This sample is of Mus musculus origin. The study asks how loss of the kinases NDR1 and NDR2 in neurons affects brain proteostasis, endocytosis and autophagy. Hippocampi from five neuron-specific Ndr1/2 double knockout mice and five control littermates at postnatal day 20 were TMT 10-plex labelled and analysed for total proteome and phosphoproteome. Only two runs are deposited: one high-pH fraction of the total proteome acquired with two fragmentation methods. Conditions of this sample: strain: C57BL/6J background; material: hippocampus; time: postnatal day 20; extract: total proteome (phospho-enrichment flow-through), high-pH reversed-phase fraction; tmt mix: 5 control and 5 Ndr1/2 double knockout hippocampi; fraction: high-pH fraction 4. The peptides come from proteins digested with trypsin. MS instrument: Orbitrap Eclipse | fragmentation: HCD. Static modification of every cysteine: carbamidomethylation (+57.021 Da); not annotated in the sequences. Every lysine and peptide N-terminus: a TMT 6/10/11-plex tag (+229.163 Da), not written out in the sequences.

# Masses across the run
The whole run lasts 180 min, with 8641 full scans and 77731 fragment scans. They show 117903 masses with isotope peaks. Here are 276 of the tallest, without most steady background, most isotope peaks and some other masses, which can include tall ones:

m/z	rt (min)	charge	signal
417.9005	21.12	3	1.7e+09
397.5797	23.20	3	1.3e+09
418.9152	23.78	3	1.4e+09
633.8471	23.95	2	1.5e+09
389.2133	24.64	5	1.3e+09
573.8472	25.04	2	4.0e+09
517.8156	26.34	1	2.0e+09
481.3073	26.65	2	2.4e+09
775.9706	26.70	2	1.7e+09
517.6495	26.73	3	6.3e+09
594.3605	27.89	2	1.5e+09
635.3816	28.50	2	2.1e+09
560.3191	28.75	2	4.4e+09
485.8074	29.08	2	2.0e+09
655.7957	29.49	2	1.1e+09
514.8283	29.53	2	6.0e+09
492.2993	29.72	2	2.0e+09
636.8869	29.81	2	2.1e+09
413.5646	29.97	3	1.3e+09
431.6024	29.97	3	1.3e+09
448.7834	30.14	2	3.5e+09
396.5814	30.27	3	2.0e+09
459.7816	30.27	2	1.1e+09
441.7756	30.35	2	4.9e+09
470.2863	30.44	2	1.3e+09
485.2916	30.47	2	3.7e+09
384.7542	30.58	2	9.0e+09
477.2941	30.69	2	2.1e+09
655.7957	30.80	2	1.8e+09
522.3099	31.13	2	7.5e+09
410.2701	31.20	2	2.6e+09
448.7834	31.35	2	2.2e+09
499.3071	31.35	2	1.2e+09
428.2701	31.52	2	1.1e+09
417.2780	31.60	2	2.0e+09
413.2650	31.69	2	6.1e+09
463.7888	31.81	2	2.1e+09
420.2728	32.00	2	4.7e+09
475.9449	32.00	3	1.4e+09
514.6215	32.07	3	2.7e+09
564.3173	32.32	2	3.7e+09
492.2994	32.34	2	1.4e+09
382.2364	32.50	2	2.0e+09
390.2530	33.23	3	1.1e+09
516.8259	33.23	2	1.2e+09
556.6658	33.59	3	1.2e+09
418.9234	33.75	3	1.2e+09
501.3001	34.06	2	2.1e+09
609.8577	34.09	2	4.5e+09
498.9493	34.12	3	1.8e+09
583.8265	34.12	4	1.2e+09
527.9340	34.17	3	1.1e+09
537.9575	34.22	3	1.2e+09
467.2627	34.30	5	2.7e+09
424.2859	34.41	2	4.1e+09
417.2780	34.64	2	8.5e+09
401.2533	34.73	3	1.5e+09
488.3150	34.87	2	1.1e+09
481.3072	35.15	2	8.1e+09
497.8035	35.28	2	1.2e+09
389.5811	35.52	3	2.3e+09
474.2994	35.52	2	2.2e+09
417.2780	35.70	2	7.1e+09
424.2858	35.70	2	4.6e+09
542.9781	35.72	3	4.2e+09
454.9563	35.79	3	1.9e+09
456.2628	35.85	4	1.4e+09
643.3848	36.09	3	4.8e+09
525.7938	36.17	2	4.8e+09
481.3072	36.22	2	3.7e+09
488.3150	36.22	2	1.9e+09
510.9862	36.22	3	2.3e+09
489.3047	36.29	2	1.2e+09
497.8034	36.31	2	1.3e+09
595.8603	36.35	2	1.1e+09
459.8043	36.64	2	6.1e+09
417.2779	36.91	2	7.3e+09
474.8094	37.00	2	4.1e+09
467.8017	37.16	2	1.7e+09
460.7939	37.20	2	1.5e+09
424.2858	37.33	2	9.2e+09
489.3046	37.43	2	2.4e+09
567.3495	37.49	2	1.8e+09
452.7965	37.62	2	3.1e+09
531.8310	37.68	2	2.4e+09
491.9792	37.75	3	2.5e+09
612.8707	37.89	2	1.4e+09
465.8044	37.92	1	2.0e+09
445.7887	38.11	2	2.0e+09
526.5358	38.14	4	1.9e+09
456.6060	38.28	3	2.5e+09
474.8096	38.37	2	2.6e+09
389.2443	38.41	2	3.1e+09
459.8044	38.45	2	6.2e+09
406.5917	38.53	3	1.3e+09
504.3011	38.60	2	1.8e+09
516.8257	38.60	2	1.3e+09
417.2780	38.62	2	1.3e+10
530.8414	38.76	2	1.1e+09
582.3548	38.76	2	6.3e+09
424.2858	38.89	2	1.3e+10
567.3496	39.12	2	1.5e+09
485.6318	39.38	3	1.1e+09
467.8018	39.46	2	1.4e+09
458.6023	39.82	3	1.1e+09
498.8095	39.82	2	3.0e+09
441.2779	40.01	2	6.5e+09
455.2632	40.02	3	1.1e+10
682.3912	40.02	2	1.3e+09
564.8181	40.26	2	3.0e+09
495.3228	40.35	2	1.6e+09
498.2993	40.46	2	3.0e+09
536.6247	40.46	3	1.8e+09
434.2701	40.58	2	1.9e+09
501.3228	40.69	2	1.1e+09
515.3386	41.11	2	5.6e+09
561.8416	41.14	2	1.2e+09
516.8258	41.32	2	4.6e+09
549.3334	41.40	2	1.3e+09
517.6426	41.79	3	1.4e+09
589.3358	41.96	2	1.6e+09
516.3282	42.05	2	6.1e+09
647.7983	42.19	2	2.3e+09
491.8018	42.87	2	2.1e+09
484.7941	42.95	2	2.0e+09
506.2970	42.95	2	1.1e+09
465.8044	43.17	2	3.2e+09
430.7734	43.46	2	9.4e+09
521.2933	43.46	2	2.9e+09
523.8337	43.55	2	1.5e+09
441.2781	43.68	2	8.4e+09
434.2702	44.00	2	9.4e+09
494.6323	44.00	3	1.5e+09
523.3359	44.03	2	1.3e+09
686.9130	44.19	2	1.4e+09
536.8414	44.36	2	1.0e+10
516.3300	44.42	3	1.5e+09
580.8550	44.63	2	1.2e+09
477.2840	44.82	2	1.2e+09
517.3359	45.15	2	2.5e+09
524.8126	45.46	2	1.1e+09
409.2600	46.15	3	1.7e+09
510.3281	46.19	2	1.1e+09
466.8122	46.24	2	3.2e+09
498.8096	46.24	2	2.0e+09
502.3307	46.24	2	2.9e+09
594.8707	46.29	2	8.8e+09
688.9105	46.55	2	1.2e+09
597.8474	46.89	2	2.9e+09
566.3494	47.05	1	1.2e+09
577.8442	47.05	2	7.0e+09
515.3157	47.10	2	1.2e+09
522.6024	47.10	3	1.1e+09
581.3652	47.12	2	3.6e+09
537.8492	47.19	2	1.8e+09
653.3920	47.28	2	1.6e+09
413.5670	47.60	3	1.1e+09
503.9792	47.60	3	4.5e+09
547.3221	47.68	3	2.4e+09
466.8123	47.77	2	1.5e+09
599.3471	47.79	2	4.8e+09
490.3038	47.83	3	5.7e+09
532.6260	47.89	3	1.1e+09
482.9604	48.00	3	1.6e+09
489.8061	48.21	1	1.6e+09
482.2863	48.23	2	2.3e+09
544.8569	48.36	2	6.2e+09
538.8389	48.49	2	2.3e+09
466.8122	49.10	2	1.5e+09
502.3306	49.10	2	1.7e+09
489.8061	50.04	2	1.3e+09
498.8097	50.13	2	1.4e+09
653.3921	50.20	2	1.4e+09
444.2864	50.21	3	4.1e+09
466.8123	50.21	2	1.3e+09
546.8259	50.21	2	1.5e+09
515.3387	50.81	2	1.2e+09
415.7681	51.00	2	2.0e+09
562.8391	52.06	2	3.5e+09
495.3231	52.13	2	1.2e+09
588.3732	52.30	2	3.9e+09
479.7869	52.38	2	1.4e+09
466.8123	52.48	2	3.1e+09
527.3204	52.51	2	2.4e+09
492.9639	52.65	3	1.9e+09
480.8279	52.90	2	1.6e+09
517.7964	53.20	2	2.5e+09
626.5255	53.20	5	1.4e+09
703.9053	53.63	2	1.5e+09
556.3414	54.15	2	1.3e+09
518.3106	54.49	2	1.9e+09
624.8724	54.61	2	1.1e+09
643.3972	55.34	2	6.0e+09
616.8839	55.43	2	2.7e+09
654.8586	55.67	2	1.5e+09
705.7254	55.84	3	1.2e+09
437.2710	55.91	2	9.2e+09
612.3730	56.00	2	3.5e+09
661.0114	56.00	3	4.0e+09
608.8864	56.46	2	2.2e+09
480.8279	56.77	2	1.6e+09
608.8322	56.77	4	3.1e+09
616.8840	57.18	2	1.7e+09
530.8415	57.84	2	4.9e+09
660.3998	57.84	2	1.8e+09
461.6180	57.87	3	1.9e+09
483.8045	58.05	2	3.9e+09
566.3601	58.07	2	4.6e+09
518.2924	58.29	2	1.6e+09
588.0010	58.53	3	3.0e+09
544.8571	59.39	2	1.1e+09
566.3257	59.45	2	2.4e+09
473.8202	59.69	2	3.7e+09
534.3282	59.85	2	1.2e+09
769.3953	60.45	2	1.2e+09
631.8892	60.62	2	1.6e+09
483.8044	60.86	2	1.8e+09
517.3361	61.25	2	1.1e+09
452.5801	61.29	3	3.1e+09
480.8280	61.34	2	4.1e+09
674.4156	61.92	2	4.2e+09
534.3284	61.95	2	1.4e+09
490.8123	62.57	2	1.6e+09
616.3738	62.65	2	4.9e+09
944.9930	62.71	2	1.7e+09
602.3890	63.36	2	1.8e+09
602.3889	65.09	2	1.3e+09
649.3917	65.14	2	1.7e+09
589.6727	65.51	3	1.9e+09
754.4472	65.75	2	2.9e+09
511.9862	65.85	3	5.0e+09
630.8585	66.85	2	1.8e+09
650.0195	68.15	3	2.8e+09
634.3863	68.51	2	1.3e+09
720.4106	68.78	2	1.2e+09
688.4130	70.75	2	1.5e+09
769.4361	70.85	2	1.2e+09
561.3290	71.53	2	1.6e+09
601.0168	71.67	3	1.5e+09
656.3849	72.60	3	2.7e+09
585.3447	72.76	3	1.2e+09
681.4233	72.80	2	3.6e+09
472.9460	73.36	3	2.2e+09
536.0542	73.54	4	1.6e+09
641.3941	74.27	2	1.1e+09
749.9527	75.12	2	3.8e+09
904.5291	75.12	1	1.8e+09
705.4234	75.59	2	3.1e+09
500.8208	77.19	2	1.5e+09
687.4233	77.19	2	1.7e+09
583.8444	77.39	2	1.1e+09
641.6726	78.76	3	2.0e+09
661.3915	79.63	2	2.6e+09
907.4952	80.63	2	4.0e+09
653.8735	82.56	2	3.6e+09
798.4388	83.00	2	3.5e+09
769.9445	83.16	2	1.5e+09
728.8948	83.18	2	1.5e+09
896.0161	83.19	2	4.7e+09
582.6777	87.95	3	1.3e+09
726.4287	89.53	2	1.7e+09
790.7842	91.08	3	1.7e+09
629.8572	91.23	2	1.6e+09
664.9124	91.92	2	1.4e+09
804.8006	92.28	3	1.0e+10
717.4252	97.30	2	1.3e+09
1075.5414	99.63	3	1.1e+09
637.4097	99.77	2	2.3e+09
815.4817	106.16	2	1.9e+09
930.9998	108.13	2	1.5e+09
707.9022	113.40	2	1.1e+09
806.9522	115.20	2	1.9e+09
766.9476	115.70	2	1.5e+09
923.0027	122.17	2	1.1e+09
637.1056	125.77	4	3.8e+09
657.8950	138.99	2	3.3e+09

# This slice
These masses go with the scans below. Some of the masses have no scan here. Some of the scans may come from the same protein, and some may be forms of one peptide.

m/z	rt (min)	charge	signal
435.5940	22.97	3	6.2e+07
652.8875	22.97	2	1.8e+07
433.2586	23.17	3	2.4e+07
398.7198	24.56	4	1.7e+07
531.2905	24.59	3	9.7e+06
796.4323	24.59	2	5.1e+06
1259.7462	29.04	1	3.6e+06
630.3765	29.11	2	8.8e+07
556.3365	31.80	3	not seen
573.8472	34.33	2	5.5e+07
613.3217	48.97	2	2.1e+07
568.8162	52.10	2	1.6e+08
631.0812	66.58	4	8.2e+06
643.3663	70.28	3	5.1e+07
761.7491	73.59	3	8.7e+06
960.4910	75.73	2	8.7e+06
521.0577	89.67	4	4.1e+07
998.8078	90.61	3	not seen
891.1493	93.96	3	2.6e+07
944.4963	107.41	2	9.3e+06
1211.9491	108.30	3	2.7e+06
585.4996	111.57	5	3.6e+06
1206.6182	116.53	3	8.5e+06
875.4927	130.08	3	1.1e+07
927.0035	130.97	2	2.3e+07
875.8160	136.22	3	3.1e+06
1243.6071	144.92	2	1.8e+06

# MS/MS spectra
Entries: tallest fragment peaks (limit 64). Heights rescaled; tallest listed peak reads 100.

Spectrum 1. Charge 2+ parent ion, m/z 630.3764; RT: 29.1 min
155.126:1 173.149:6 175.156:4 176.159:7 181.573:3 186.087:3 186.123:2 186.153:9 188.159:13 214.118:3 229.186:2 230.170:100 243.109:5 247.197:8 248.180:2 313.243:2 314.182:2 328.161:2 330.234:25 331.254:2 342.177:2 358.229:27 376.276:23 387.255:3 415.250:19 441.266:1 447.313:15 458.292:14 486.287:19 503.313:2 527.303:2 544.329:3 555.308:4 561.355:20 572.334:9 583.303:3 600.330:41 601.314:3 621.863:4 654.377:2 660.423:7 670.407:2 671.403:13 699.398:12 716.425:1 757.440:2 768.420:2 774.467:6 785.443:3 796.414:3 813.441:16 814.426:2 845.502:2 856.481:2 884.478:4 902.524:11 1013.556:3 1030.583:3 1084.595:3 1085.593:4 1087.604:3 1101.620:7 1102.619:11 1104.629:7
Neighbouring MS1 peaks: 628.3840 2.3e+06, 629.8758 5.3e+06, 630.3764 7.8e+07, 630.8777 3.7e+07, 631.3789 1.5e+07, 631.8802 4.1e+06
Match: QGANVNAK
Est. probability: 99%
Other candidates: none close
Assignments: 186.087 [internal-AN], 186.123 [internal-NV-CO], 214.118 [internal-NV], 230.170 [cleaved tag], 243.109 [internal-GAN], 328.161 [internal-NVN], 330.234 [a1], 342.177 [internal-GANV], 358.229 [b1], 376.276 [y1], 387.255 [a2], 415.250 [b2], 447.313 [y2], 458.292 [a3], 486.287 [b3], 544.329 [y3-NH3], 561.355 [y3], 572.334 [a4], 583.303 [b4-NH3], 600.330 [b4], 621.863 [prec-NH3^2], 660.423 [y4], 671.403 [a5], 699.398 [b5], 757.440 [y5-NH3], 774.467 [y5], 785.443 [a6], 796.414 [b6-NH3], 813.441 [b6], 845.502 [y6], 856.481 [a7], 884.478 [b7], 902.524 [y7]

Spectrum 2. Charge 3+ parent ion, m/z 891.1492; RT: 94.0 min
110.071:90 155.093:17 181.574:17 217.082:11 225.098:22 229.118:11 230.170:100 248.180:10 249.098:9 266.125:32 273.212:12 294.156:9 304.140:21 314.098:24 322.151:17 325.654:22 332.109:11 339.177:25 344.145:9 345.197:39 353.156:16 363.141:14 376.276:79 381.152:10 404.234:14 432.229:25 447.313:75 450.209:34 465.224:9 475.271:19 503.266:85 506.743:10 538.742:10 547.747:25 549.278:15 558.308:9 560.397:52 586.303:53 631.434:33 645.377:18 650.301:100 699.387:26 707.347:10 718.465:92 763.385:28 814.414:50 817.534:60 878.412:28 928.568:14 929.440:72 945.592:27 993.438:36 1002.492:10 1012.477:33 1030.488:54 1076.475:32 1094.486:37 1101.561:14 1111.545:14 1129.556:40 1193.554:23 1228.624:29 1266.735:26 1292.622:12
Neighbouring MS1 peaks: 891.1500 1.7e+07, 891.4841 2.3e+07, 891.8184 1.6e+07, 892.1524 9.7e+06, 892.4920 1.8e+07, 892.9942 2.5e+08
Match: DSAM(ox)IDDTVVIPSHQVSALAK
Est. probability: 99%
Other candidates: none close
Assignments: 110.071 [Imm-H], 217.082 [internal-DT], 225.098 [internal-SH], 229.118 [internal-ID], 230.170 [cleaved tag], 266.125 [internal-HQ], 304.140 [internal-PSH-H2O], 314.098 [internal-DDT-H2O], 322.151 [internal-PSH], 332.109 [internal-DDT], 344.145 [internal-IDD], 345.197 [b1], 353.156 [internal-SHQ], 376.276 [y1], 404.234 [a2], 432.229 [b2], 447.313 [y2], 450.209 [internal-PSHQ], 475.271 [a3], 503.266 [b3], 549.278 [internal-PSHQV], 560.397 [y3], 586.303 [b4-CH4SO], 631.434 [y4], 650.301 [b4], 699.387 [b5-CH4SO], 718.465 [y5], 763.385 [b5], 814.414 [b6-CH4SO], 817.534 [y6], 878.412 [b6], 928.568 [y7-NH3], 929.440 [b7-CH4SO], 945.592 [y7], 993.438 [b7], 1030.488 [b8-CH4SO], 1076.475 [b8-H2O], 1094.486 [b8], 1129.556 [b9-CH4SO], 1193.554 [b9], 1228.624 [b10-CH4SO], 1266.735 [y10], 1292.622 [b10]

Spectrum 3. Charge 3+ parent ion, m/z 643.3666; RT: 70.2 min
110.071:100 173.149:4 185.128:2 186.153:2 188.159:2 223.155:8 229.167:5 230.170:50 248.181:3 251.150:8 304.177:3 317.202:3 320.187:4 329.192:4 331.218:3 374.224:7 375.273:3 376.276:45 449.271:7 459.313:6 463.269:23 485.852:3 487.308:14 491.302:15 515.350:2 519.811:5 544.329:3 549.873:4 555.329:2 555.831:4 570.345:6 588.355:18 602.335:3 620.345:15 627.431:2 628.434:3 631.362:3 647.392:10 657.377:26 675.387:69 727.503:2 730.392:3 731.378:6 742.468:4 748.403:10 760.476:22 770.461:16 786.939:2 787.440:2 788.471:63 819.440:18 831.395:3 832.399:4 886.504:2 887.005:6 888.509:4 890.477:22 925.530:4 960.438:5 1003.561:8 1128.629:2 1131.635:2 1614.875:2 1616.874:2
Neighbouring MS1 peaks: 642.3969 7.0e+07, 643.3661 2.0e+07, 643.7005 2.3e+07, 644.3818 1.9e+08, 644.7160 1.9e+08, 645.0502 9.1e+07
Match: SGLTSLHLAAQEDK
Est. probability: 99%
Other candidates: none close
Assignments: 110.071 [Imm-H], 185.128 [internal-LA], 223.155 [internal-LH-CO], 230.170 [cleaved tag], 251.150 [internal-LH], 317.202 [b1], 374.224 [b2], 376.276 [y1], 459.313 [a3], 463.269 [b7^2], 487.308 [b3], 491.302 [y2], 519.811 [b8^2], 555.329 [b9^2], 570.345 [b4-H2O], 588.355 [b4], 602.335 [y3-H2O], 620.345 [y3], 647.392 [a5], 657.377 [b5-H2O], 675.387 [b5], 730.392 [y4-H2O], 731.378 [y4-NH3], 748.403 [y4], 760.476 [a6], 770.461 [b6-H2O], 788.471 [b6], 819.440 [y5], 890.477 [y6], 925.530 [b7], 1003.561 [y7]

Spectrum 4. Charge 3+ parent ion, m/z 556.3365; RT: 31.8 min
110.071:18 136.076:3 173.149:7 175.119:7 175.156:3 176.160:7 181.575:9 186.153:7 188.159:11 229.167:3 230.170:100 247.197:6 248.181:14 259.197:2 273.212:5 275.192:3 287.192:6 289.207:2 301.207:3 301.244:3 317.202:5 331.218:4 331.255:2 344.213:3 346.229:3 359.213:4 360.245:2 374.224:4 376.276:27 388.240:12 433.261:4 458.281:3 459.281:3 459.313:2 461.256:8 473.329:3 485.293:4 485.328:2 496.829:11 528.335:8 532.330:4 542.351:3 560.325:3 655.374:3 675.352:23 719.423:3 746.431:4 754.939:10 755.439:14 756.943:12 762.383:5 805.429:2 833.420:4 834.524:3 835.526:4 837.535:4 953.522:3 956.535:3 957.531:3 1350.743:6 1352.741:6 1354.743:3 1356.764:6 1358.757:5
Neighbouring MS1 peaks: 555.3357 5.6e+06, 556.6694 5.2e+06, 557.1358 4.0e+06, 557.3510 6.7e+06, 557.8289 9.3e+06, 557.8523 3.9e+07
Match: GSSVDSATKK
Est. probability: 99%
Other candidates: none close
Assignments: 230.170 [cleaved tag], 259.197 [a1], 287.192 [b1], 346.229 [a2], 374.224 [b2], 376.276 [y1], 433.261 [a3], 461.256 [b3], 496.829 [y5^2], 532.330 [a4], 560.325 [b4], 675.352 [b5], 762.383 [b6], 805.429 [a7], 833.420 [b7]

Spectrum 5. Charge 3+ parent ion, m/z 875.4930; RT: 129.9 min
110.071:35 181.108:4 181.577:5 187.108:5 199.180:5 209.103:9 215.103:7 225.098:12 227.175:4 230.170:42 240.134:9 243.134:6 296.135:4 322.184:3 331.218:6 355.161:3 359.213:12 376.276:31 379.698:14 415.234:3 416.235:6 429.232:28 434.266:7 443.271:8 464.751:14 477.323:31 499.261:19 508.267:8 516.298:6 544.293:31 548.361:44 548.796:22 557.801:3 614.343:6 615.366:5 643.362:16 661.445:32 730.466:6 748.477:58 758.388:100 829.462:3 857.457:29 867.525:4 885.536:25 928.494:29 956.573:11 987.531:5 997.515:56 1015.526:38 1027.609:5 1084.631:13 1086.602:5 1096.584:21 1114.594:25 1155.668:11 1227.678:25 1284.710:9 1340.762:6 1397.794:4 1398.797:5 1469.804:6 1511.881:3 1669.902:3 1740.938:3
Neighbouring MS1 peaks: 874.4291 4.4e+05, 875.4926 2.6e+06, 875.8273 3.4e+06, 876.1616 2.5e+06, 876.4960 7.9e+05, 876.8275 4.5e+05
Match: EGQVDVASVLLEAGAAHSLATK
Est. probability: 99%
Other candidates: none close
Assignments: 110.071 [Imm-H], 181.108 [internal-AH-CO], 187.108 [internal-SV], 199.180 [internal-LL-CO], 209.103 [internal-AH], 215.103 [internal-VD], 225.098 [internal-HS], 227.175 [internal-LL], 230.170 [cleaved tag], 243.134 [internal-LE], 296.135 [internal-AHS], 331.218 [a1], 359.213 [b1], 376.276 [y1], 416.235 [b2], 434.266 [y6-H2O^2], 443.271 [y6^2], 477.323 [y2], 516.298 [a3], 544.293 [b3], 548.361 [y3], 615.366 [a4], 643.362 [b4], 661.445 [y4], 730.466 [y5-H2O], 748.477 [y5], 758.388 [b5], 829.462 [a6], 857.457 [b6], 867.525 [y6-H2O], 885.536 [y6], 928.494 [b7], 956.573 [y7], 987.531 [a8], 997.515 [b8-H2O], 1015.526 [b8], 1027.609 [y8], 1084.631 [y9], 1086.602 [a9], 1096.584 [b9-H2O], 1114.594 [b9], 1155.668 [y10], 1227.678 [b10], 1284.710 [y11], 1340.762 [b11], 1397.794 [y12], 1398.797 [y12 isotope], 1469.804 [b12]

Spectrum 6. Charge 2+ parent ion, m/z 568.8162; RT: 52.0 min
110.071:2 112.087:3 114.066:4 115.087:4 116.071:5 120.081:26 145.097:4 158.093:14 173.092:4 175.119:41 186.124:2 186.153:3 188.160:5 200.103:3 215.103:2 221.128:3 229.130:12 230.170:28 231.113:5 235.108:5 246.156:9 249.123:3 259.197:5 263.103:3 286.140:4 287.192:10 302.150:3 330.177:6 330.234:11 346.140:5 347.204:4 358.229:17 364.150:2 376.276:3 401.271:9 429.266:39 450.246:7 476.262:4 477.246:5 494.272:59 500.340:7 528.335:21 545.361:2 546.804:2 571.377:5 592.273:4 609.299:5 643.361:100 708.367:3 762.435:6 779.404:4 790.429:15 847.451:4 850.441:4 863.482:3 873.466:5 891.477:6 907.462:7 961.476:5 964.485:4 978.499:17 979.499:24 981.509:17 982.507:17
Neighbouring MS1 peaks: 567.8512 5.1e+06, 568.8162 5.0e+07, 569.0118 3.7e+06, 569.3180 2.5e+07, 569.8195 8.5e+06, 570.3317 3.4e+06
Match: GAAVDFTAR
Est. probability: 99%
Other candidates: none close
Assignments: 112.087 [Imm-R-NH3], 120.081 [Imm-F], 145.097 [internal-TA-CO], 158.093 [y1-NH3], 173.092 [internal-TA], 175.119 [y1], 215.103 [internal-VD], 221.128 [internal-FT-CO], 229.130 [y2-NH3], 230.170 [cleaved tag], 231.113 [internal-FT-H2O], 235.108 [internal-DF-CO], 246.156 [y2], 249.123 [internal-FT], 259.197 [a1], 263.103 [internal-DF], 286.140 [internal-AVD], 287.192 [b1], 330.177 [y3-NH3], 330.234 [a2], 346.140 [internal-DFT-H2O], 347.204 [y3], 358.229 [b2], 364.150 [internal-DFT], 401.271 [a3], 429.266 [b3], 476.262 [y4-H2O], 477.246 [y4-NH3], 494.272 [y4], 500.340 [a4], 528.335 [b4], 592.273 [y5-NH3], 609.299 [y5], 643.361 [b5], 708.367 [y6], 762.435 [a6], 779.404 [y7], 790.429 [b6], 850.441 [y8], 863.482 [a7], 873.466 [b7-H2O], 891.477 [b7]

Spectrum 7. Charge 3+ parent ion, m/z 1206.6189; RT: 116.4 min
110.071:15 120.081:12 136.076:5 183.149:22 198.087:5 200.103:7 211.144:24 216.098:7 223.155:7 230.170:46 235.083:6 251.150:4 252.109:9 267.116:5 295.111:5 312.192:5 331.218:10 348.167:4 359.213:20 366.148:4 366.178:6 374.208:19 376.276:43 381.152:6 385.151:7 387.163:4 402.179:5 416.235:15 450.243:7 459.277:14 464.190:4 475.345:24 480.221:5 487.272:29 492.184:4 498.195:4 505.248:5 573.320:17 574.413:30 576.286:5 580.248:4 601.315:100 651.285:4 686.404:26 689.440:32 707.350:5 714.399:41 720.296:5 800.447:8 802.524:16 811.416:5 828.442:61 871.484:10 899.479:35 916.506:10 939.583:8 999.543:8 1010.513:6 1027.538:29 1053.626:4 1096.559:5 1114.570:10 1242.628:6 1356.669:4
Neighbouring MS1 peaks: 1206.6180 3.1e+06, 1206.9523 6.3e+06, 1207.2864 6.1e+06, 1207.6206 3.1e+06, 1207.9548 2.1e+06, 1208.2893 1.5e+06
Match: EGANINAQSQNGFTPLYMAAQENHIDVVK
Est. probability: 99%
Other candidates: none close
Assignments: 110.071 [Imm-H], 120.081 [Imm-F], 136.076 [Imm-Y], 183.149 [internal-PL-CO], 198.087 [internal-QS-H2O], 200.103 [internal-AQ], 211.144 [internal-PL], 216.098 [internal-QS], 223.155 [internal-HI-CO], 230.170 [cleaved tag], 251.150 [internal-HI], 252.109 [internal-NH], 267.116 [internal-YM-CO], 295.111 [internal-YM], 312.192 [internal-TPL], 331.218 [a1], 359.213 [b1], 366.148 [internal-YMA], 366.178 [internal-HID], 374.208 [internal-PLY], 376.276 [y1], 381.152 [internal-ENH], 387.163 [internal-SQNG], 402.179 [internal-MAAQ], 416.235 [b2], 459.277 [a3], 475.345 [y2], 480.221 [internal-NHID], 487.272 [b3], 505.248 [internal-PLYM], 573.320 [a4], 574.413 [y3], 576.286 [internal-PLYMA], 601.315 [b4], 686.404 [a5], 689.440 [y4], 714.399 [b5], 800.447 [a6], 802.524 [y5], 811.416 [b6-NH3], 828.442 [b6], 871.484 [a7], 899.479 [b7], 939.583 [y6], 999.543 [a8], 1010.513 [b8-NH3], 1027.538 [b8], 1053.626 [y7], 1096.559 [b9-H2O], 1114.570 [b9], 1242.628 [b10], 1356.669 [b11]

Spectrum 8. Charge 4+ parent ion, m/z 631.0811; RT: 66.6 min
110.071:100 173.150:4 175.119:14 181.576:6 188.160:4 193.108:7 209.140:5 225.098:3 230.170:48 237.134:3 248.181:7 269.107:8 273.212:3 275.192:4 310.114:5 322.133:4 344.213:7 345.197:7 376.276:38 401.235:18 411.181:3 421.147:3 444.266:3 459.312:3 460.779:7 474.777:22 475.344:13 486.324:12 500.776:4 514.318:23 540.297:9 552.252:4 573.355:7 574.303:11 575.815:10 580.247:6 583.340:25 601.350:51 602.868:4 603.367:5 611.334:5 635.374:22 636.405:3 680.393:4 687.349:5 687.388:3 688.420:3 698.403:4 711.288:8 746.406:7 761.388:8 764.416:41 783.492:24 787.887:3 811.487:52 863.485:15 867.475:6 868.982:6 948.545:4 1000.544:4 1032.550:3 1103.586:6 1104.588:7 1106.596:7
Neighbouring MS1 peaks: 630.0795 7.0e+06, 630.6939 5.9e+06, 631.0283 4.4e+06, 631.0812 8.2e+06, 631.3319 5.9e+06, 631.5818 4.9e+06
Match: NGLSPLHMAAQGDHVECVK
Est. probability: 99%
Other candidates: none close
Assignments: 110.071 [Imm-H], 209.140 [internal-HV-CO], 230.170 [cleaved tag], 237.134 [internal-HV], 269.107 [internal-HM], 310.114 [internal-GDH], 344.213 [b1], 376.276 [y1], 401.235 [b2], 411.181 [internal-HMAA], 474.777 [b7^2], 475.344 [y2], 486.324 [a3], 500.776 [y6^2], 514.318 [b3], 540.297 [b8^2], 573.355 [a4], 575.815 [b9^2], 583.340 [b4-H2O], 601.350 [b4], 611.334 [b10^2], 635.374 [y3], 680.393 [b5-H2O], 698.403 [b5], 746.406 [y4-H2O], 761.388 [b13^2], 764.416 [y4], 783.492 [a6], 811.487 [b6], 863.485 [y5], 948.545 [b7], 1000.544 [y6]

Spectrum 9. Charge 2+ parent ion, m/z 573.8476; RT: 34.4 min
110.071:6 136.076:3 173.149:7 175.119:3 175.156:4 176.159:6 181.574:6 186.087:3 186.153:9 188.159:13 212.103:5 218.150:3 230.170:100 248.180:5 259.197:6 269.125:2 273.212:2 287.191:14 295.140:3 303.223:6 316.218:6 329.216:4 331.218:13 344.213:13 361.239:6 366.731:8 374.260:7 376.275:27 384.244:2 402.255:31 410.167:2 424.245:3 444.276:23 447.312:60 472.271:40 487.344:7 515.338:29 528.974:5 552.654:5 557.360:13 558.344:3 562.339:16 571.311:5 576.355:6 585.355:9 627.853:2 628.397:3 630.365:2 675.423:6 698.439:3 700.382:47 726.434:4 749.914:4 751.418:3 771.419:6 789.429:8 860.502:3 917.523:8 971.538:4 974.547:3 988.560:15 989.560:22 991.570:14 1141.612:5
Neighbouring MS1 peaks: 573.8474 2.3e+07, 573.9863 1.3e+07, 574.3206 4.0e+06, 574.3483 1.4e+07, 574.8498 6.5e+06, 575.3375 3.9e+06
Match: GGQIDAK
Est. probability: 99%
Other candidates: none close
Assignments: 230.170 [cleaved tag], 259.197 [a1], 287.191 [b1], 316.218 [a2], 344.213 [b2], 376.275 [y1], 444.276 [a3], 447.312 [y2], 472.271 [b3], 557.360 [a4], 562.339 [y3], 585.355 [b4], 675.423 [y4], 700.382 [b5], 771.419 [b6], 860.502 [y6]

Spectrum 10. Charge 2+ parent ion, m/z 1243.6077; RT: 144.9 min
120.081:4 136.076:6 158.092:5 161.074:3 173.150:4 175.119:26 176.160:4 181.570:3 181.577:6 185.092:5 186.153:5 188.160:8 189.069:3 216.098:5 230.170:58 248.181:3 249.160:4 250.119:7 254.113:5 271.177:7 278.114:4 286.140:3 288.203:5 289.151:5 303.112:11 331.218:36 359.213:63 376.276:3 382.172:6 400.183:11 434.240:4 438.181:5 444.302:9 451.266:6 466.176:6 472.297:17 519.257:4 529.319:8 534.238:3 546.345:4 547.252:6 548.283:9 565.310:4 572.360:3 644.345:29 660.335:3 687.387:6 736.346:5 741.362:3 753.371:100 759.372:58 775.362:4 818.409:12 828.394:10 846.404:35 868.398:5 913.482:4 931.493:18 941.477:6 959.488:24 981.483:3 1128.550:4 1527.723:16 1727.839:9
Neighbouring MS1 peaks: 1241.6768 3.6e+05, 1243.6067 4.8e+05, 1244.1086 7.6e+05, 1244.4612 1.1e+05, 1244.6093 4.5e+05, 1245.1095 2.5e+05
Match: ELGDDSLPSSQFLDGMNYLR
Est. probability: 99%
Other candidates: none close
Assignments: 120.081 [Imm-F], 136.076 [Imm-Y], 158.092 [y1-NH3], 161.074 [internal-GM-CO], 175.119 [y1], 185.092 [internal-PS], 189.069 [internal-GM], 216.098 [internal-SQ], 230.170 [cleaved tag], 250.119 [internal-NY-CO], 271.177 [y2-NH3], 278.114 [internal-NY], 286.140 [internal-LGD], 288.203 [y2], 303.112 [internal-GMN], 331.218 [a1], 359.213 [b1], 400.183 [internal-PSSQ], 434.240 [y3-NH3], 444.302 [a2], 451.266 [y3], 466.176 [internal-GMNY], 472.297 [b2], 529.319 [b3], 547.252 [internal-PSSQF], 548.283 [y4-NH3], 565.310 [y4], 644.345 [b4], 660.335 [internal-PSSQFL], 736.346 [y6-NH3], 741.362 [b5-H2O], 753.371 [y6], 759.372 [b5], 818.409 [a6], 828.394 [b6-H2O], 846.404 [b6], 868.398 [y7], 931.493 [a7], 941.477 [b7-H2O], 959.488 [b7], 981.483 [y8], 1128.550 [y9], 1527.723 [y13], 1727.839 [y15]

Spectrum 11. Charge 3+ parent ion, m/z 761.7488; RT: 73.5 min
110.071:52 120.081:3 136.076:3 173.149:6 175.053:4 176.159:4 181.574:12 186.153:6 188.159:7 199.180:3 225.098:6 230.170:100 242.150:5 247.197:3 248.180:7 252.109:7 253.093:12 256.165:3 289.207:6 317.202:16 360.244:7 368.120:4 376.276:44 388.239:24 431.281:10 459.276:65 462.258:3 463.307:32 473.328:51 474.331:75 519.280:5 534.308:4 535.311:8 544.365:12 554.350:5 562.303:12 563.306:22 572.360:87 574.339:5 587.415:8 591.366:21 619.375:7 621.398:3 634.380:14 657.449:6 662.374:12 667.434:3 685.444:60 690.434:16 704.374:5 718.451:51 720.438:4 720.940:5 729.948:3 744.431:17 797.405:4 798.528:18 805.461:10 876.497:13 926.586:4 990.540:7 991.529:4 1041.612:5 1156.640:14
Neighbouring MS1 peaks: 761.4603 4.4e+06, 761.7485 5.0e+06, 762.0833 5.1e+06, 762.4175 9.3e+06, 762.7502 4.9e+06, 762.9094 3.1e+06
Match: SAALLLQN(deam)DHNADVQSK
Est. probability: 95%
Other candidates: none close
Assignments: 110.071 [Imm-H], 225.098 [internal-DH-CO], 230.170 [cleaved tag], 242.150 [internal-LQ], 252.109 [internal-HN], 253.093 [internal-DH], 256.165 [internal-AAL], 289.207 [a1], 317.202 [b1], 360.244 [a2], 368.120 [internal-N(deam)DH], 376.276 [y1], 388.239 [b2], 431.281 [a3], 459.276 [b3], 463.307 [y2], 544.365 [a4], 554.350 [b4-H2O], 572.360 [b4], 574.339 [y3-NH3], 591.366 [y3], 657.449 [a5], 667.434 [b5-H2O], 685.444 [b5], 690.434 [y4], 704.374 [b11^2], 797.405 [b13^2], 798.528 [b6], 805.461 [y5], 876.497 [y6], 926.586 [b7], 990.540 [y7], 1041.612 [b8], 1156.640 [b9]

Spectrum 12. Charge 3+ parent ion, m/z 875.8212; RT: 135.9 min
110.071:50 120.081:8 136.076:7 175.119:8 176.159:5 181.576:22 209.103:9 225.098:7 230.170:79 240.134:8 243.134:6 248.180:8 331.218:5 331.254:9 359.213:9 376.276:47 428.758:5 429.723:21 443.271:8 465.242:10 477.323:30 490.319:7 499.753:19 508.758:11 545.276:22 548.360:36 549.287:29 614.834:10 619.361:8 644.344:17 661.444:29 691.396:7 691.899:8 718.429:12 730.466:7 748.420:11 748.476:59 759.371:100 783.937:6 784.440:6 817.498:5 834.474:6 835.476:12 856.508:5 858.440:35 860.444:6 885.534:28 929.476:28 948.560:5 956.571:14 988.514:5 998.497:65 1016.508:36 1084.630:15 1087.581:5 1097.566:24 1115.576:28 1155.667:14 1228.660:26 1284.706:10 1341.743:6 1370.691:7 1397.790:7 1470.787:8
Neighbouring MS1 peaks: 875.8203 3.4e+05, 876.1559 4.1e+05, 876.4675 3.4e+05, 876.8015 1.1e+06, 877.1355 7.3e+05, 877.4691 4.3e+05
Against scan 5, the neutral mass is about 0.98 Da heavier. The peaks in common include that scan's y5, y6, y6^2, y7, y9, y10, y11 and y12. Moved by the same mass: scan 5's b3 to 545.276, b4 to 644.344, b5 to 759.371, b6 to 858.440, b7 to 929.476.
Match: EGQ(deam)VDVASVLLEAGAAHSLATK
Est. probability: 95%
Other candidates: none close
Assignments: 110.071 [Imm-H], 209.103 [internal-AH], 225.098 [internal-HS], 230.170 [cleaved tag], 243.134 [internal-LE], 331.218 [a1], 359.213 [b1], 376.276 [y1], 443.271 [y6^2], 477.323 [y2], 545.276 [b3], 548.360 [y3], 644.344 [b4], 661.444 [y4], 730.466 [y5-H2O], 748.476 [y5], 759.371 [b5], 858.440 [b6], 885.534 [y6], 929.476 [b7], 956.571 [y7], 988.514 [a8], 998.497 [b8-H2O], 1016.508 [b8], 1084.630 [y9], 1087.581 [a9], 1097.566 [b9-H2O], 1115.576 [b9], 1155.667 [y10], 1228.660 [b10], 1284.706 [y11], 1341.743 [b11], 1397.790 [y12], 1470.787 [b12]

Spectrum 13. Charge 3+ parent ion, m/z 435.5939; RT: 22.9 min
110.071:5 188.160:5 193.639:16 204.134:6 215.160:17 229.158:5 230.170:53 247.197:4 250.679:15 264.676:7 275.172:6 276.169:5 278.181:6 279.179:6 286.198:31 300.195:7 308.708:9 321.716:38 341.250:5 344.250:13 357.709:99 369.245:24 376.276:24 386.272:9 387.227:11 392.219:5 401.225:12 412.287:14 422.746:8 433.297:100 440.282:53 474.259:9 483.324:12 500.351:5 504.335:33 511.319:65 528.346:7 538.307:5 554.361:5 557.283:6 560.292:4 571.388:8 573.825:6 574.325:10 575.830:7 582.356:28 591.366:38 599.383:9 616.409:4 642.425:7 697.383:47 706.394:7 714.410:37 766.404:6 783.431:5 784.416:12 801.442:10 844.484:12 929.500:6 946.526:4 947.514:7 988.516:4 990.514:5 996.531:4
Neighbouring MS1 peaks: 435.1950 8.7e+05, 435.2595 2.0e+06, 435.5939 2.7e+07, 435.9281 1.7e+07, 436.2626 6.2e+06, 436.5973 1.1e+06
Match: RAAADSAGK
Est. probability: 99%
Other candidates: none close
Assignments: 193.639 [b1^2], 229.158 [b2^2], 230.170 [cleaved tag], 264.676 [b3^2], 300.195 [b4^2], 357.709 [b5^2], 376.276 [y1], 386.272 [b1], 392.219 [b6-H2O^2], 401.225 [b6^2], 433.297 [y2], 440.282 [b2-NH3], 500.351 [a3], 504.335 [y3], 511.319 [b3-NH3], 528.346 [b3], 571.388 [a4], 582.356 [b4-NH3], 591.366 [y4], 599.383 [b4], 697.383 [b5-NH3], 706.394 [y5], 714.410 [b5], 783.431 [b6-H2O], 784.416 [b6-NH3], 801.442 [b6], 929.500 [b8]

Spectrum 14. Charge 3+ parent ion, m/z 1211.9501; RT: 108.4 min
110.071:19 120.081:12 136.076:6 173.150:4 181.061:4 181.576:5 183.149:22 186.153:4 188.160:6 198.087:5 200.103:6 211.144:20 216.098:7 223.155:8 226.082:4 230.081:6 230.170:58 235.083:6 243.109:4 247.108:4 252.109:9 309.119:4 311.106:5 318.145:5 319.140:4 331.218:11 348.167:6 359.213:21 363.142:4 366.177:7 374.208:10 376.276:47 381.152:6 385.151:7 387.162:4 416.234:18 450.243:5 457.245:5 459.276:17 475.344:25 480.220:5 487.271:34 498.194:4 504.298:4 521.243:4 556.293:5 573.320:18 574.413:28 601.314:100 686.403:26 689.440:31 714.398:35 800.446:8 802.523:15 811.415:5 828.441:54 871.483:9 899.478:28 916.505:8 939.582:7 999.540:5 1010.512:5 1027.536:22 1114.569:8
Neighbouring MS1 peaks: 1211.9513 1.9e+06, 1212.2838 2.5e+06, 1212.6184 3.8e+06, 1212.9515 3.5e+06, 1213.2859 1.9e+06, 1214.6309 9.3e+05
Relative to scan 7, this peptide measures about 15.99 Da heavier. Recurring here: scan 7's b8, b9, y1, y2, y3, y4, y5 and y6.
Match: EGANINAQSQNGFTPLYM(ox)AAQENHIDVVK
Est. probability: 99%
Other candidates: none close
Assignments: 110.071 [Imm-H], 120.081 [Imm-F], 136.076 [Imm-Y], 183.149 [internal-PL-CO], 198.087 [internal-QS-H2O], 200.103 [internal-AQ], 211.144 [internal-PL], 216.098 [internal-QS], 230.170 [cleaved tag], 243.109 [internal-QN], 252.109 [internal-NH], 311.106 [internal-YM(ox)], 319.140 [internal-NGF], 331.218 [a1], 359.213 [b1], 363.142 [internal-ENH-H2O], 366.177 [internal-HID], 374.208 [internal-PLY], 376.276 [y1], 381.152 [internal-ENH], 387.162 [internal-SQNG], 416.234 [b2], 459.276 [a3], 475.344 [y2], 480.220 [internal-NHID], 487.271 [b3], 521.243 [internal-PLYM(ox)], 573.320 [a4], 574.413 [y3], 601.314 [b4], 686.403 [a5], 689.440 [y4], 714.398 [b5], 800.446 [a6], 802.523 [y5], 811.415 [b6-NH3], 828.441 [b6], 871.483 [a7], 899.478 [b7], 939.582 [y6], 999.540 [a8], 1010.512 [b8-NH3], 1027.536 [b8], 1114.569 [b9]

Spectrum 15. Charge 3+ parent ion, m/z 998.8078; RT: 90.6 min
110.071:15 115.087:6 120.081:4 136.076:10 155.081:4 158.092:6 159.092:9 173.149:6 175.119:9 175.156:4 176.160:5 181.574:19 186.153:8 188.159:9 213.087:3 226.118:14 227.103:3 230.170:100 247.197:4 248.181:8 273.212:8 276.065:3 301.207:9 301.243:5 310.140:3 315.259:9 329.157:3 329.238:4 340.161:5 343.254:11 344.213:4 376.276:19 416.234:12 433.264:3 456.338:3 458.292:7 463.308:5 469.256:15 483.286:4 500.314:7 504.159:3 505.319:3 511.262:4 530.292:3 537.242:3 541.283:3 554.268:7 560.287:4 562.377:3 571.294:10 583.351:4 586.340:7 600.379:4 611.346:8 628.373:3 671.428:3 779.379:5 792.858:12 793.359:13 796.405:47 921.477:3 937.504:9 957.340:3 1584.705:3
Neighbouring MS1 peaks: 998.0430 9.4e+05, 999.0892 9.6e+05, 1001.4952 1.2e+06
Match: NRQPPDSGPMCDLLWSDPQPQNGR
Est. probability: 90%
Other candidates: none close
Assignments: 158.092 [y1-NH3], 159.092 [Imm-W], 175.119 [y1], 230.170 [cleaved tag], 310.140 [internal-PPD], 329.157 [y3-NH3], 340.161 [internal-PQN], 344.213 [b1], 469.256 [b6^2], 483.286 [b2-NH3], 500.314 [b2], 504.159 [internal-PMCD], 541.283 [b8^2], 554.268 [y5-NH3], 571.294 [y5], 600.379 [a3], 611.346 [b3-NH3], 628.373 [b3], 779.379 [y7-NH3], 792.858 [b12^2], 793.359 [b12^2 isotope], 796.405 [y7], 937.504 [b6], 1584.705 [b12]

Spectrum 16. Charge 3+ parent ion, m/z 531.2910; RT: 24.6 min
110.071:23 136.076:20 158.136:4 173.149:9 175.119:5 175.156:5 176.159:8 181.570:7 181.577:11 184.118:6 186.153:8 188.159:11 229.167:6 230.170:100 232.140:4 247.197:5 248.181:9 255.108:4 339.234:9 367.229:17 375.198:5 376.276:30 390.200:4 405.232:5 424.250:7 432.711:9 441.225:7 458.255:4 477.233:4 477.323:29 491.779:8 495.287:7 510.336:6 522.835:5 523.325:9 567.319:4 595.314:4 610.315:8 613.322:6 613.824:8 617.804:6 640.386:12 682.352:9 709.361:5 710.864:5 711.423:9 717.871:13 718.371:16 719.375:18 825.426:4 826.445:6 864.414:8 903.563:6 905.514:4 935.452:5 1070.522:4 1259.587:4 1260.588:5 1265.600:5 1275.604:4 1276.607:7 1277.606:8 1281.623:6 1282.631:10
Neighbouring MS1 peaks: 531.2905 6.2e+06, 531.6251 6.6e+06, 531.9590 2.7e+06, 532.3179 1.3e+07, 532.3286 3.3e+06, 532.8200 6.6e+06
Match: HGADRDAYTK
Est. probability: 99%
Other candidates: none close
Assignments: 110.071 [Imm-H], 136.076 [Imm-Y], 184.118 [b1^2], 230.170 [cleaved tag], 339.234 [a1], 367.229 [b1], 375.198 [b5-NH3^2], 376.276 [y1], 424.250 [b2], 432.711 [b6-NH3^2], 441.225 [b6^2], 477.323 [y2], 491.779 [y6^2], 495.287 [b3], 610.315 [b4], 613.322 [y9^2], 613.824 [y9^2 isotope], 640.386 [y3], 711.423 [y4], 826.445 [y5], 864.414 [b6-NH3], 935.452 [b7-NH3]

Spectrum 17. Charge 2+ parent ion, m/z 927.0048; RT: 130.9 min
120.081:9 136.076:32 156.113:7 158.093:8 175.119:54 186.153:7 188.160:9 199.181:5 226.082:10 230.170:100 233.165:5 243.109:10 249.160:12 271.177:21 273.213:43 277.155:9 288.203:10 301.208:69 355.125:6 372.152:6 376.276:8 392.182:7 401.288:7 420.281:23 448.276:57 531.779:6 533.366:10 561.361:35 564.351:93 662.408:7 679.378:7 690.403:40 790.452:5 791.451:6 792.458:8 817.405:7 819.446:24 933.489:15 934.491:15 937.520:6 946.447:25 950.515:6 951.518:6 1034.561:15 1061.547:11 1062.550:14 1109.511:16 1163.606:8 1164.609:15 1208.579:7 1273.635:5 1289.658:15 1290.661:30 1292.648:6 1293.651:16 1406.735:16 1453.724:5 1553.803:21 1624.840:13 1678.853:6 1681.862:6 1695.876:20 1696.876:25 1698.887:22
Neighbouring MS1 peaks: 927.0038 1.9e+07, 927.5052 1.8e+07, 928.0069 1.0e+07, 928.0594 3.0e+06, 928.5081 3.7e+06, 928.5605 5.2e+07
Match: AFLEENQLDYIIR
Est. probability: 99%
Other candidates: none close
Assignments: 120.081 [Imm-F], 136.076 [Imm-Y], 158.093 [y1-NH3], 175.119 [y1], 230.170 [cleaved tag], 243.109 [internal-NQ], 249.160 [internal-YI-CO], 271.177 [y2-NH3], 273.213 [a1], 277.155 [internal-YI], 288.203 [y2], 301.208 [b1], 372.152 [internal-ENQ], 392.182 [internal-LDY], 401.288 [y3], 420.281 [a2], 448.276 [b2], 533.366 [a3], 561.361 [b3], 564.351 [y4], 662.408 [a4], 679.378 [y5], 690.403 [b4], 791.451 [a5], 792.458 [y6], 819.446 [b5], 933.489 [b6], 934.491 [b6 isotope], 1034.561 [y8], 1061.547 [b7], 1062.550 [b7 isotope], 1163.606 [y9], 1289.658 [b9], 1292.648 [y10]

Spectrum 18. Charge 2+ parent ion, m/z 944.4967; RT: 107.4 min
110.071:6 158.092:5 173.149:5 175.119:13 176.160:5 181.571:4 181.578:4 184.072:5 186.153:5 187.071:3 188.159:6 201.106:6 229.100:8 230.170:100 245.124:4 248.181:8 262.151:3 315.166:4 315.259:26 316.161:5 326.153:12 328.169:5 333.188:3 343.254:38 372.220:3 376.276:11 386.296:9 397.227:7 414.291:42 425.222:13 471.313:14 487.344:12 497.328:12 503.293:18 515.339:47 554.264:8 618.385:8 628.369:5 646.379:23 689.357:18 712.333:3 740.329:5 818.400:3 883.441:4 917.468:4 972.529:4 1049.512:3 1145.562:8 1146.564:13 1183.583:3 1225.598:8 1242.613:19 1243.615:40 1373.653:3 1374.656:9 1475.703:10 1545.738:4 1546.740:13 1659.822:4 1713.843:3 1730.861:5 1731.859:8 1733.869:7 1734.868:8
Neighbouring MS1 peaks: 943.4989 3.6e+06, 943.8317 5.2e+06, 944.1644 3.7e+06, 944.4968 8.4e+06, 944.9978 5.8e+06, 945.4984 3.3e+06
Match: LATMPPMVEGEGLASR
Est. probability: 99%
Other candidates: none close
Assignments: 158.092 [y1-NH3], 175.119 [y1], 187.071 [internal-EG], 201.106 [internal-MP-CO], 229.100 [internal-MP], 230.170 [cleaved tag], 245.124 [y2-NH3], 262.151 [y2], 315.259 [a1], 316.161 [y3-NH3], 326.153 [internal-MPP], 328.169 [internal-PMV], 333.188 [y3], 343.254 [b1], 386.296 [a2], 414.291 [b2], 425.222 [internal-PPMV], 487.344 [a3], 497.328 [b3-H2O], 503.293 [y5], 515.339 [b3], 554.264 [internal-PPMVE], 618.385 [a4], 628.369 [b4-H2O], 646.379 [b4], 689.357 [y7], 818.400 [y8], 917.468 [y9], 1145.562 [y11], 1225.598 [y12-NH3], 1242.613 [y12], 1373.653 [y13], 1545.738 [y15]

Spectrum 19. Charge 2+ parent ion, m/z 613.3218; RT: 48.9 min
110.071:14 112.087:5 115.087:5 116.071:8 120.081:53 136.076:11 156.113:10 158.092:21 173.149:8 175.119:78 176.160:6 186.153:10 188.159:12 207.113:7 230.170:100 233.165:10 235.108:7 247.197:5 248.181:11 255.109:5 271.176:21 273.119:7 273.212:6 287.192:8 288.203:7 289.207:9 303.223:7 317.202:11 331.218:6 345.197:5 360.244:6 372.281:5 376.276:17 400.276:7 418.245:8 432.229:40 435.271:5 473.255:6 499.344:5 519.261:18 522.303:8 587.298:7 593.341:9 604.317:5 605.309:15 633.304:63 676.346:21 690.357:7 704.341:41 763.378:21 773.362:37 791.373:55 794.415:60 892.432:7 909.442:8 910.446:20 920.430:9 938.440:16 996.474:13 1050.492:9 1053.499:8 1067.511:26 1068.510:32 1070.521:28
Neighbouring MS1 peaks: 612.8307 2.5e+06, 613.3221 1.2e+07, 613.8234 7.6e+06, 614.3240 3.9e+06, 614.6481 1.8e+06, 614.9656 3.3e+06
Match: SDSNASFLR
Est. probability: 99%
Other candidates: none close
Assignments: 112.087 [Imm-R-NH3], 120.081 [Imm-F], 158.092 [y1-NH3], 175.119 [y1], 207.113 [internal-SF-CO], 230.170 [cleaved tag], 235.108 [internal-SF], 255.109 [internal-SNA-H2O], 271.176 [y2-NH3], 273.119 [internal-SNA], 288.203 [y2], 289.207 [a1], 317.202 [b1], 418.245 [y3-NH3], 432.229 [b2], 435.271 [y3], 519.261 [b3], 522.303 [y4], 593.341 [y5], 604.317 [prec-H2O^2], 605.309 [a4], 633.304 [b4], 676.346 [a5], 690.357 [y6-NH3], 704.341 [b5], 763.378 [a6], 773.362 [b6-H2O], 791.373 [b6], 794.415 [y7], 909.442 [y8], 910.446 [a7], 920.430 [b7-H2O], 938.440 [b7]

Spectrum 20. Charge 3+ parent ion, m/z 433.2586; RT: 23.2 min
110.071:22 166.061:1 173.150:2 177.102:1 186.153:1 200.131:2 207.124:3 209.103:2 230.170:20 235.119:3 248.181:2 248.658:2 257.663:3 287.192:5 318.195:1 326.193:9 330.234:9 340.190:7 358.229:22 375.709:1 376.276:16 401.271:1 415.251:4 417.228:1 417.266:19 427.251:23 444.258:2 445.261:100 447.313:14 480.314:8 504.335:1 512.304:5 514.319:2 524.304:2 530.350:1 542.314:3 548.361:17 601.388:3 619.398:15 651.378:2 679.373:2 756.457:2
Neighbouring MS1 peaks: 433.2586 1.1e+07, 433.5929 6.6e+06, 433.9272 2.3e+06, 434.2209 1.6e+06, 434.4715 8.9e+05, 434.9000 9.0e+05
Match: GASPHATAK
Est. probability: 99%
Other candidates: none close
Assignments: 110.071 [Imm-H], 207.124 [internal-PH-CO], 209.103 [internal-HA], 230.170 [cleaved tag], 235.119 [internal-PH], 287.192 [b1], 330.234 [a2], 340.190 [b5^2], 358.229 [b2], 375.709 [b6^2], 376.276 [y1], 417.228 [b7-H2O^2], 417.266 [a3], 445.261 [b3], 447.313 [y2], 514.319 [a4], 524.304 [b4-H2O], 530.350 [y3-H2O], 542.314 [b4], 548.361 [y3], 601.388 [y4-H2O], 619.398 [y4], 651.378 [a5], 679.373 [b5], 756.457 [y5]

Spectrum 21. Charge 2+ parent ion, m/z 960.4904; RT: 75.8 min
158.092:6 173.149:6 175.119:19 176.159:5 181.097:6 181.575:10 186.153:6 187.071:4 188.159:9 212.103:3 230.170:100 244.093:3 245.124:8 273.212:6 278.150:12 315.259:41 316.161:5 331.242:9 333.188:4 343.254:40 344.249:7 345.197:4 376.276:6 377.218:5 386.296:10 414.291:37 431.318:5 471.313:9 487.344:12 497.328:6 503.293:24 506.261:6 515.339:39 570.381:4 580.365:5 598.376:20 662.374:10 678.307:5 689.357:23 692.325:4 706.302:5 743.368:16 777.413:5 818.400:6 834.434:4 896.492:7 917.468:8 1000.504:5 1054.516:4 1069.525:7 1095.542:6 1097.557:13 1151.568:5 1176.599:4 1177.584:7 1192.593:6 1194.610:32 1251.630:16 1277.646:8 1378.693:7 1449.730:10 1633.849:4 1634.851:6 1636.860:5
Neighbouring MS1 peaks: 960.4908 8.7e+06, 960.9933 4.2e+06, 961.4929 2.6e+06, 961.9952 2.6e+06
Relative to scan 18, the neutral mass is about 31.99 Da heavier. Shared peaks include scan 18's b2, b3, y1, y3, y5, y7, y8 and y9.
Match: LATM(ox)PPM(ox)VEGEGLASR
Est. probability: 99%
Other candidates: none close
Assignments: 158.092 [y1-NH3], 175.119 [y1], 187.071 [internal-EG], 230.170 [cleaved tag], 244.093 [internal-GEG], 245.124 [y2-NH3], 315.259 [a1], 316.161 [y3-NH3], 333.188 [y3], 343.254 [b1], 386.296 [a2], 414.291 [b2], 487.344 [a3], 497.328 [b3-H2O], 503.293 [y5], 515.339 [b3], 598.376 [b4-CH4SO], 662.374 [b4], 689.357 [y7], 818.400 [y8], 917.468 [y9], 1000.504 [y10-CH4SO], 1097.557 [y11-CH4SO], 1194.610 [y12-CH4SO]

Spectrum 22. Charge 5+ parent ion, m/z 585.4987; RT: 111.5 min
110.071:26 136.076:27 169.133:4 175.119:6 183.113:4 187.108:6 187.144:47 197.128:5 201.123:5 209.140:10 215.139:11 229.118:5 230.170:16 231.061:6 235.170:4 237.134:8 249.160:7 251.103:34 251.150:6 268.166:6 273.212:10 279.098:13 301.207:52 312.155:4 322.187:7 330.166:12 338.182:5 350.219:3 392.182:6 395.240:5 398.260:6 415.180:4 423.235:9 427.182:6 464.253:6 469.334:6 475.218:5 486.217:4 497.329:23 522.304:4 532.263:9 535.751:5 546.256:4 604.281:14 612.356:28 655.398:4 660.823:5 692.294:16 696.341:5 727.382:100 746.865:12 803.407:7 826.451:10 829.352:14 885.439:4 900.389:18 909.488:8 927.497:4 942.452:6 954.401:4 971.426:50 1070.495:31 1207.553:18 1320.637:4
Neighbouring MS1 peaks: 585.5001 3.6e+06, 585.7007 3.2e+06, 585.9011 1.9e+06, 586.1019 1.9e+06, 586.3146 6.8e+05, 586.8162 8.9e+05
Match: APVDDVTLDYLTALHVAAHCGHYR
Est. probability: 99%
Other candidates: none close
Assignments: 110.071 [Imm-H], 136.076 [Imm-Y], 169.133 [internal-PV-CO], 175.119 [y1], 183.113 [internal-VT-H2O], 187.144 [internal-TL-CO], 197.128 [internal-PV], 201.123 [internal-VT], 209.140 [internal-HV-CO], 215.139 [internal-TL], 229.118 [internal-LD], 230.170 [cleaved tag], 231.061 [internal-DD], 237.134 [internal-HV], 251.103 [internal-DY-CO], 251.150 [internal-LH], 273.212 [a1], 279.098 [internal-DY], 301.207 [b1], 312.155 [internal-PVD], 322.187 [internal-ALH], 330.166 [internal-TLD], 338.182 [y2], 350.219 [internal-LHV], 392.182 [internal-LDY], 398.260 [b2], 415.180 [y6^2], 423.235 [internal-TALH], 427.182 [internal-PVDD], 469.334 [a3], 486.217 [y8^2], 497.329 [b3], 532.263 [y4], 535.751 [y9^2], 604.281 [y10^2], 612.356 [b4], 660.823 [y11^2], 692.294 [y5], 696.341 [y12^2], 727.382 [b5], 746.865 [y13^2], 803.407 [y14^2], 826.451 [b6], 829.352 [y6], 900.389 [y7], 909.488 [b7-H2O], 927.497 [b7], 942.452 [y16^2], 954.401 [y8-NH3], 971.426 [y8], 1070.495 [y9], 1207.553 [y10], 1320.637 [y11]

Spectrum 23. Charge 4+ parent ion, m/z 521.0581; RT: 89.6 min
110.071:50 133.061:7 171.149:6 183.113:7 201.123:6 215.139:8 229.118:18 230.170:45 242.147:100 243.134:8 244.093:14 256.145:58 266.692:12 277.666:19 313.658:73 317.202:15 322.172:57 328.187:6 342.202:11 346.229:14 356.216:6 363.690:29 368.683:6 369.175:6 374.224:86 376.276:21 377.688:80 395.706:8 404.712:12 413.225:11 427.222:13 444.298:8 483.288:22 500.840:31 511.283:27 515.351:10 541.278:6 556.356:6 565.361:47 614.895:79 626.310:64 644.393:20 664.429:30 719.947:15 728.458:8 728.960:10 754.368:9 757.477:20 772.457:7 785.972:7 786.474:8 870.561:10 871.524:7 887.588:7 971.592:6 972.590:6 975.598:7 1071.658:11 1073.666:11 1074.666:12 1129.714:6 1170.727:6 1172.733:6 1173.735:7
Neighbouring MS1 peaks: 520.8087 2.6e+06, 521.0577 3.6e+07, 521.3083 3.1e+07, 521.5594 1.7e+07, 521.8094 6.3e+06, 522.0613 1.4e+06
Match: SGHDQVVELLLERK
Est. probability: 99%
Other candidates: none close
Assignments: 110.071 [Imm-H], 201.123 [internal-VE-CO], 215.139 [internal-EL-CO], 229.118 [internal-VE], 230.170 [cleaved tag], 243.134 [internal-EL], 244.093 [internal-DQ], 256.145 [b3^2], 266.692 [y2^2], 313.658 [b4^2], 317.202 [b1], 328.187 [internal-VVE], 342.202 [internal-VEL], 346.229 [a2], 356.216 [b2-H2O], 368.683 [b5-H2O^2], 369.175 [b5-NH3^2], 374.224 [b2], 376.276 [y1], 377.688 [b5^2], 427.222 [b6^2], 444.298 [y5^2], 483.288 [a3], 500.840 [y6^2], 511.283 [b3], 515.351 [y2-NH3], 541.278 [b8^2], 556.356 [y7-H2O^2], 565.361 [y7^2], 614.895 [y8^2], 626.310 [b4], 644.393 [y3-NH3], 664.429 [y9^2], 719.947 [y10-NH3^2], 728.458 [y10^2], 728.960 [y10^2 isotope], 754.368 [b5], 757.477 [y4-NH3], 785.972 [y11^2], 786.474 [y11^2 isotope], 870.561 [y5-NH3], 887.588 [y5], 1129.714 [y7]

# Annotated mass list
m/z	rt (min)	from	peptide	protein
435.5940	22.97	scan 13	RAAADSAGK	Ank2
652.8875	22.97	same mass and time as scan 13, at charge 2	RAAADSAGK	Ank2
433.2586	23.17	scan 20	GASPHATAK	Ank2
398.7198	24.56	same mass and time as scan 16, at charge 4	HGADRDAYTK	Ank2
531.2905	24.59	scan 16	HGADRDAYTK	Ank2
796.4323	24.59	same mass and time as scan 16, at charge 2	HGADRDAYTK	Ank2
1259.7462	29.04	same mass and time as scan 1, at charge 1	QGANVNAK	Ank2
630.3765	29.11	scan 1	QGANVNAK	Ank2
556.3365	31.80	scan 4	GSSVDSATKK	Ank2
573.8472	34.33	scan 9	GGQIDAK	Ank2
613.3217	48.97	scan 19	SDSNASFLR	Ank2
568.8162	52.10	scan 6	GAAVDFTAR	Ank2
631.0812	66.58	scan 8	NGLSPLHMAAQGDHVECVK	Ank2
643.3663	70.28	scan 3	SGLTSLHLAAQEDK	Ank2
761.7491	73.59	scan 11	SAALLLQN(deam)DHNADVQSK	Ank2
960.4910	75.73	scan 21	LATM(ox)PPM(ox)VEGEGLASR	Ank2
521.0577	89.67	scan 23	SGHDQVVELLLERK	Ank2
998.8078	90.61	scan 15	NRQPPDSGPMCDLLWSDPQPQNGR	Ppp5c
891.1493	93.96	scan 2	DSAM(ox)IDDTVVIPSHQVSALAK	Ank2
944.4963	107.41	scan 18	LATMPPMVEGEGLASR	Ank2
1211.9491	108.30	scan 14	EGANINAQSQNGFTPLYM(ox)AAQENHIDVVK	Ank2
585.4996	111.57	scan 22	APVDDVTLDYLTALHVAAHCGHYR	Ank2
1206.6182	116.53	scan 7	EGANINAQSQNGFTPLYMAAQENHIDVVK	Ank2
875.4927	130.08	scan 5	EGQVDVASVLLEAGAAHSLATK	Ank2
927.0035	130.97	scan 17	AFLEENQLDYIIR	Ppp5c
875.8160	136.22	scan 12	EGQ(deam)VDVASVLLEAGAAHSLATK	Ank2
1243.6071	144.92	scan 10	ELGDDSLPSSQFLDGMNYLR	Ank2

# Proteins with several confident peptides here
- Scans 1, 2, 3, 4, 5, 6, 7, 8, 9, 10, 11, 12, 13, 14, 16, 18, 19, 20, 21, 22 and 23: 18 peptides of Ankyrin-2 (Ank2, Q8C8R3). These scans cover residues 29-37, 87-96, 119-147, 207-223, 256-264, 289-295, 309-322, 331-349, 356-379, 540-561, 586-594, 619-627, 694-707, 717-726, 750-757, 869-888, 918-938 and 1014-1029 of its 3898 residues.
- Scans 15 and 17: 2 peptides of Serine/threonine-protein phosphatase 5 (Ppp5c, Q60676). These scans cover residues 372-395 and 413-425 of its 499 residues.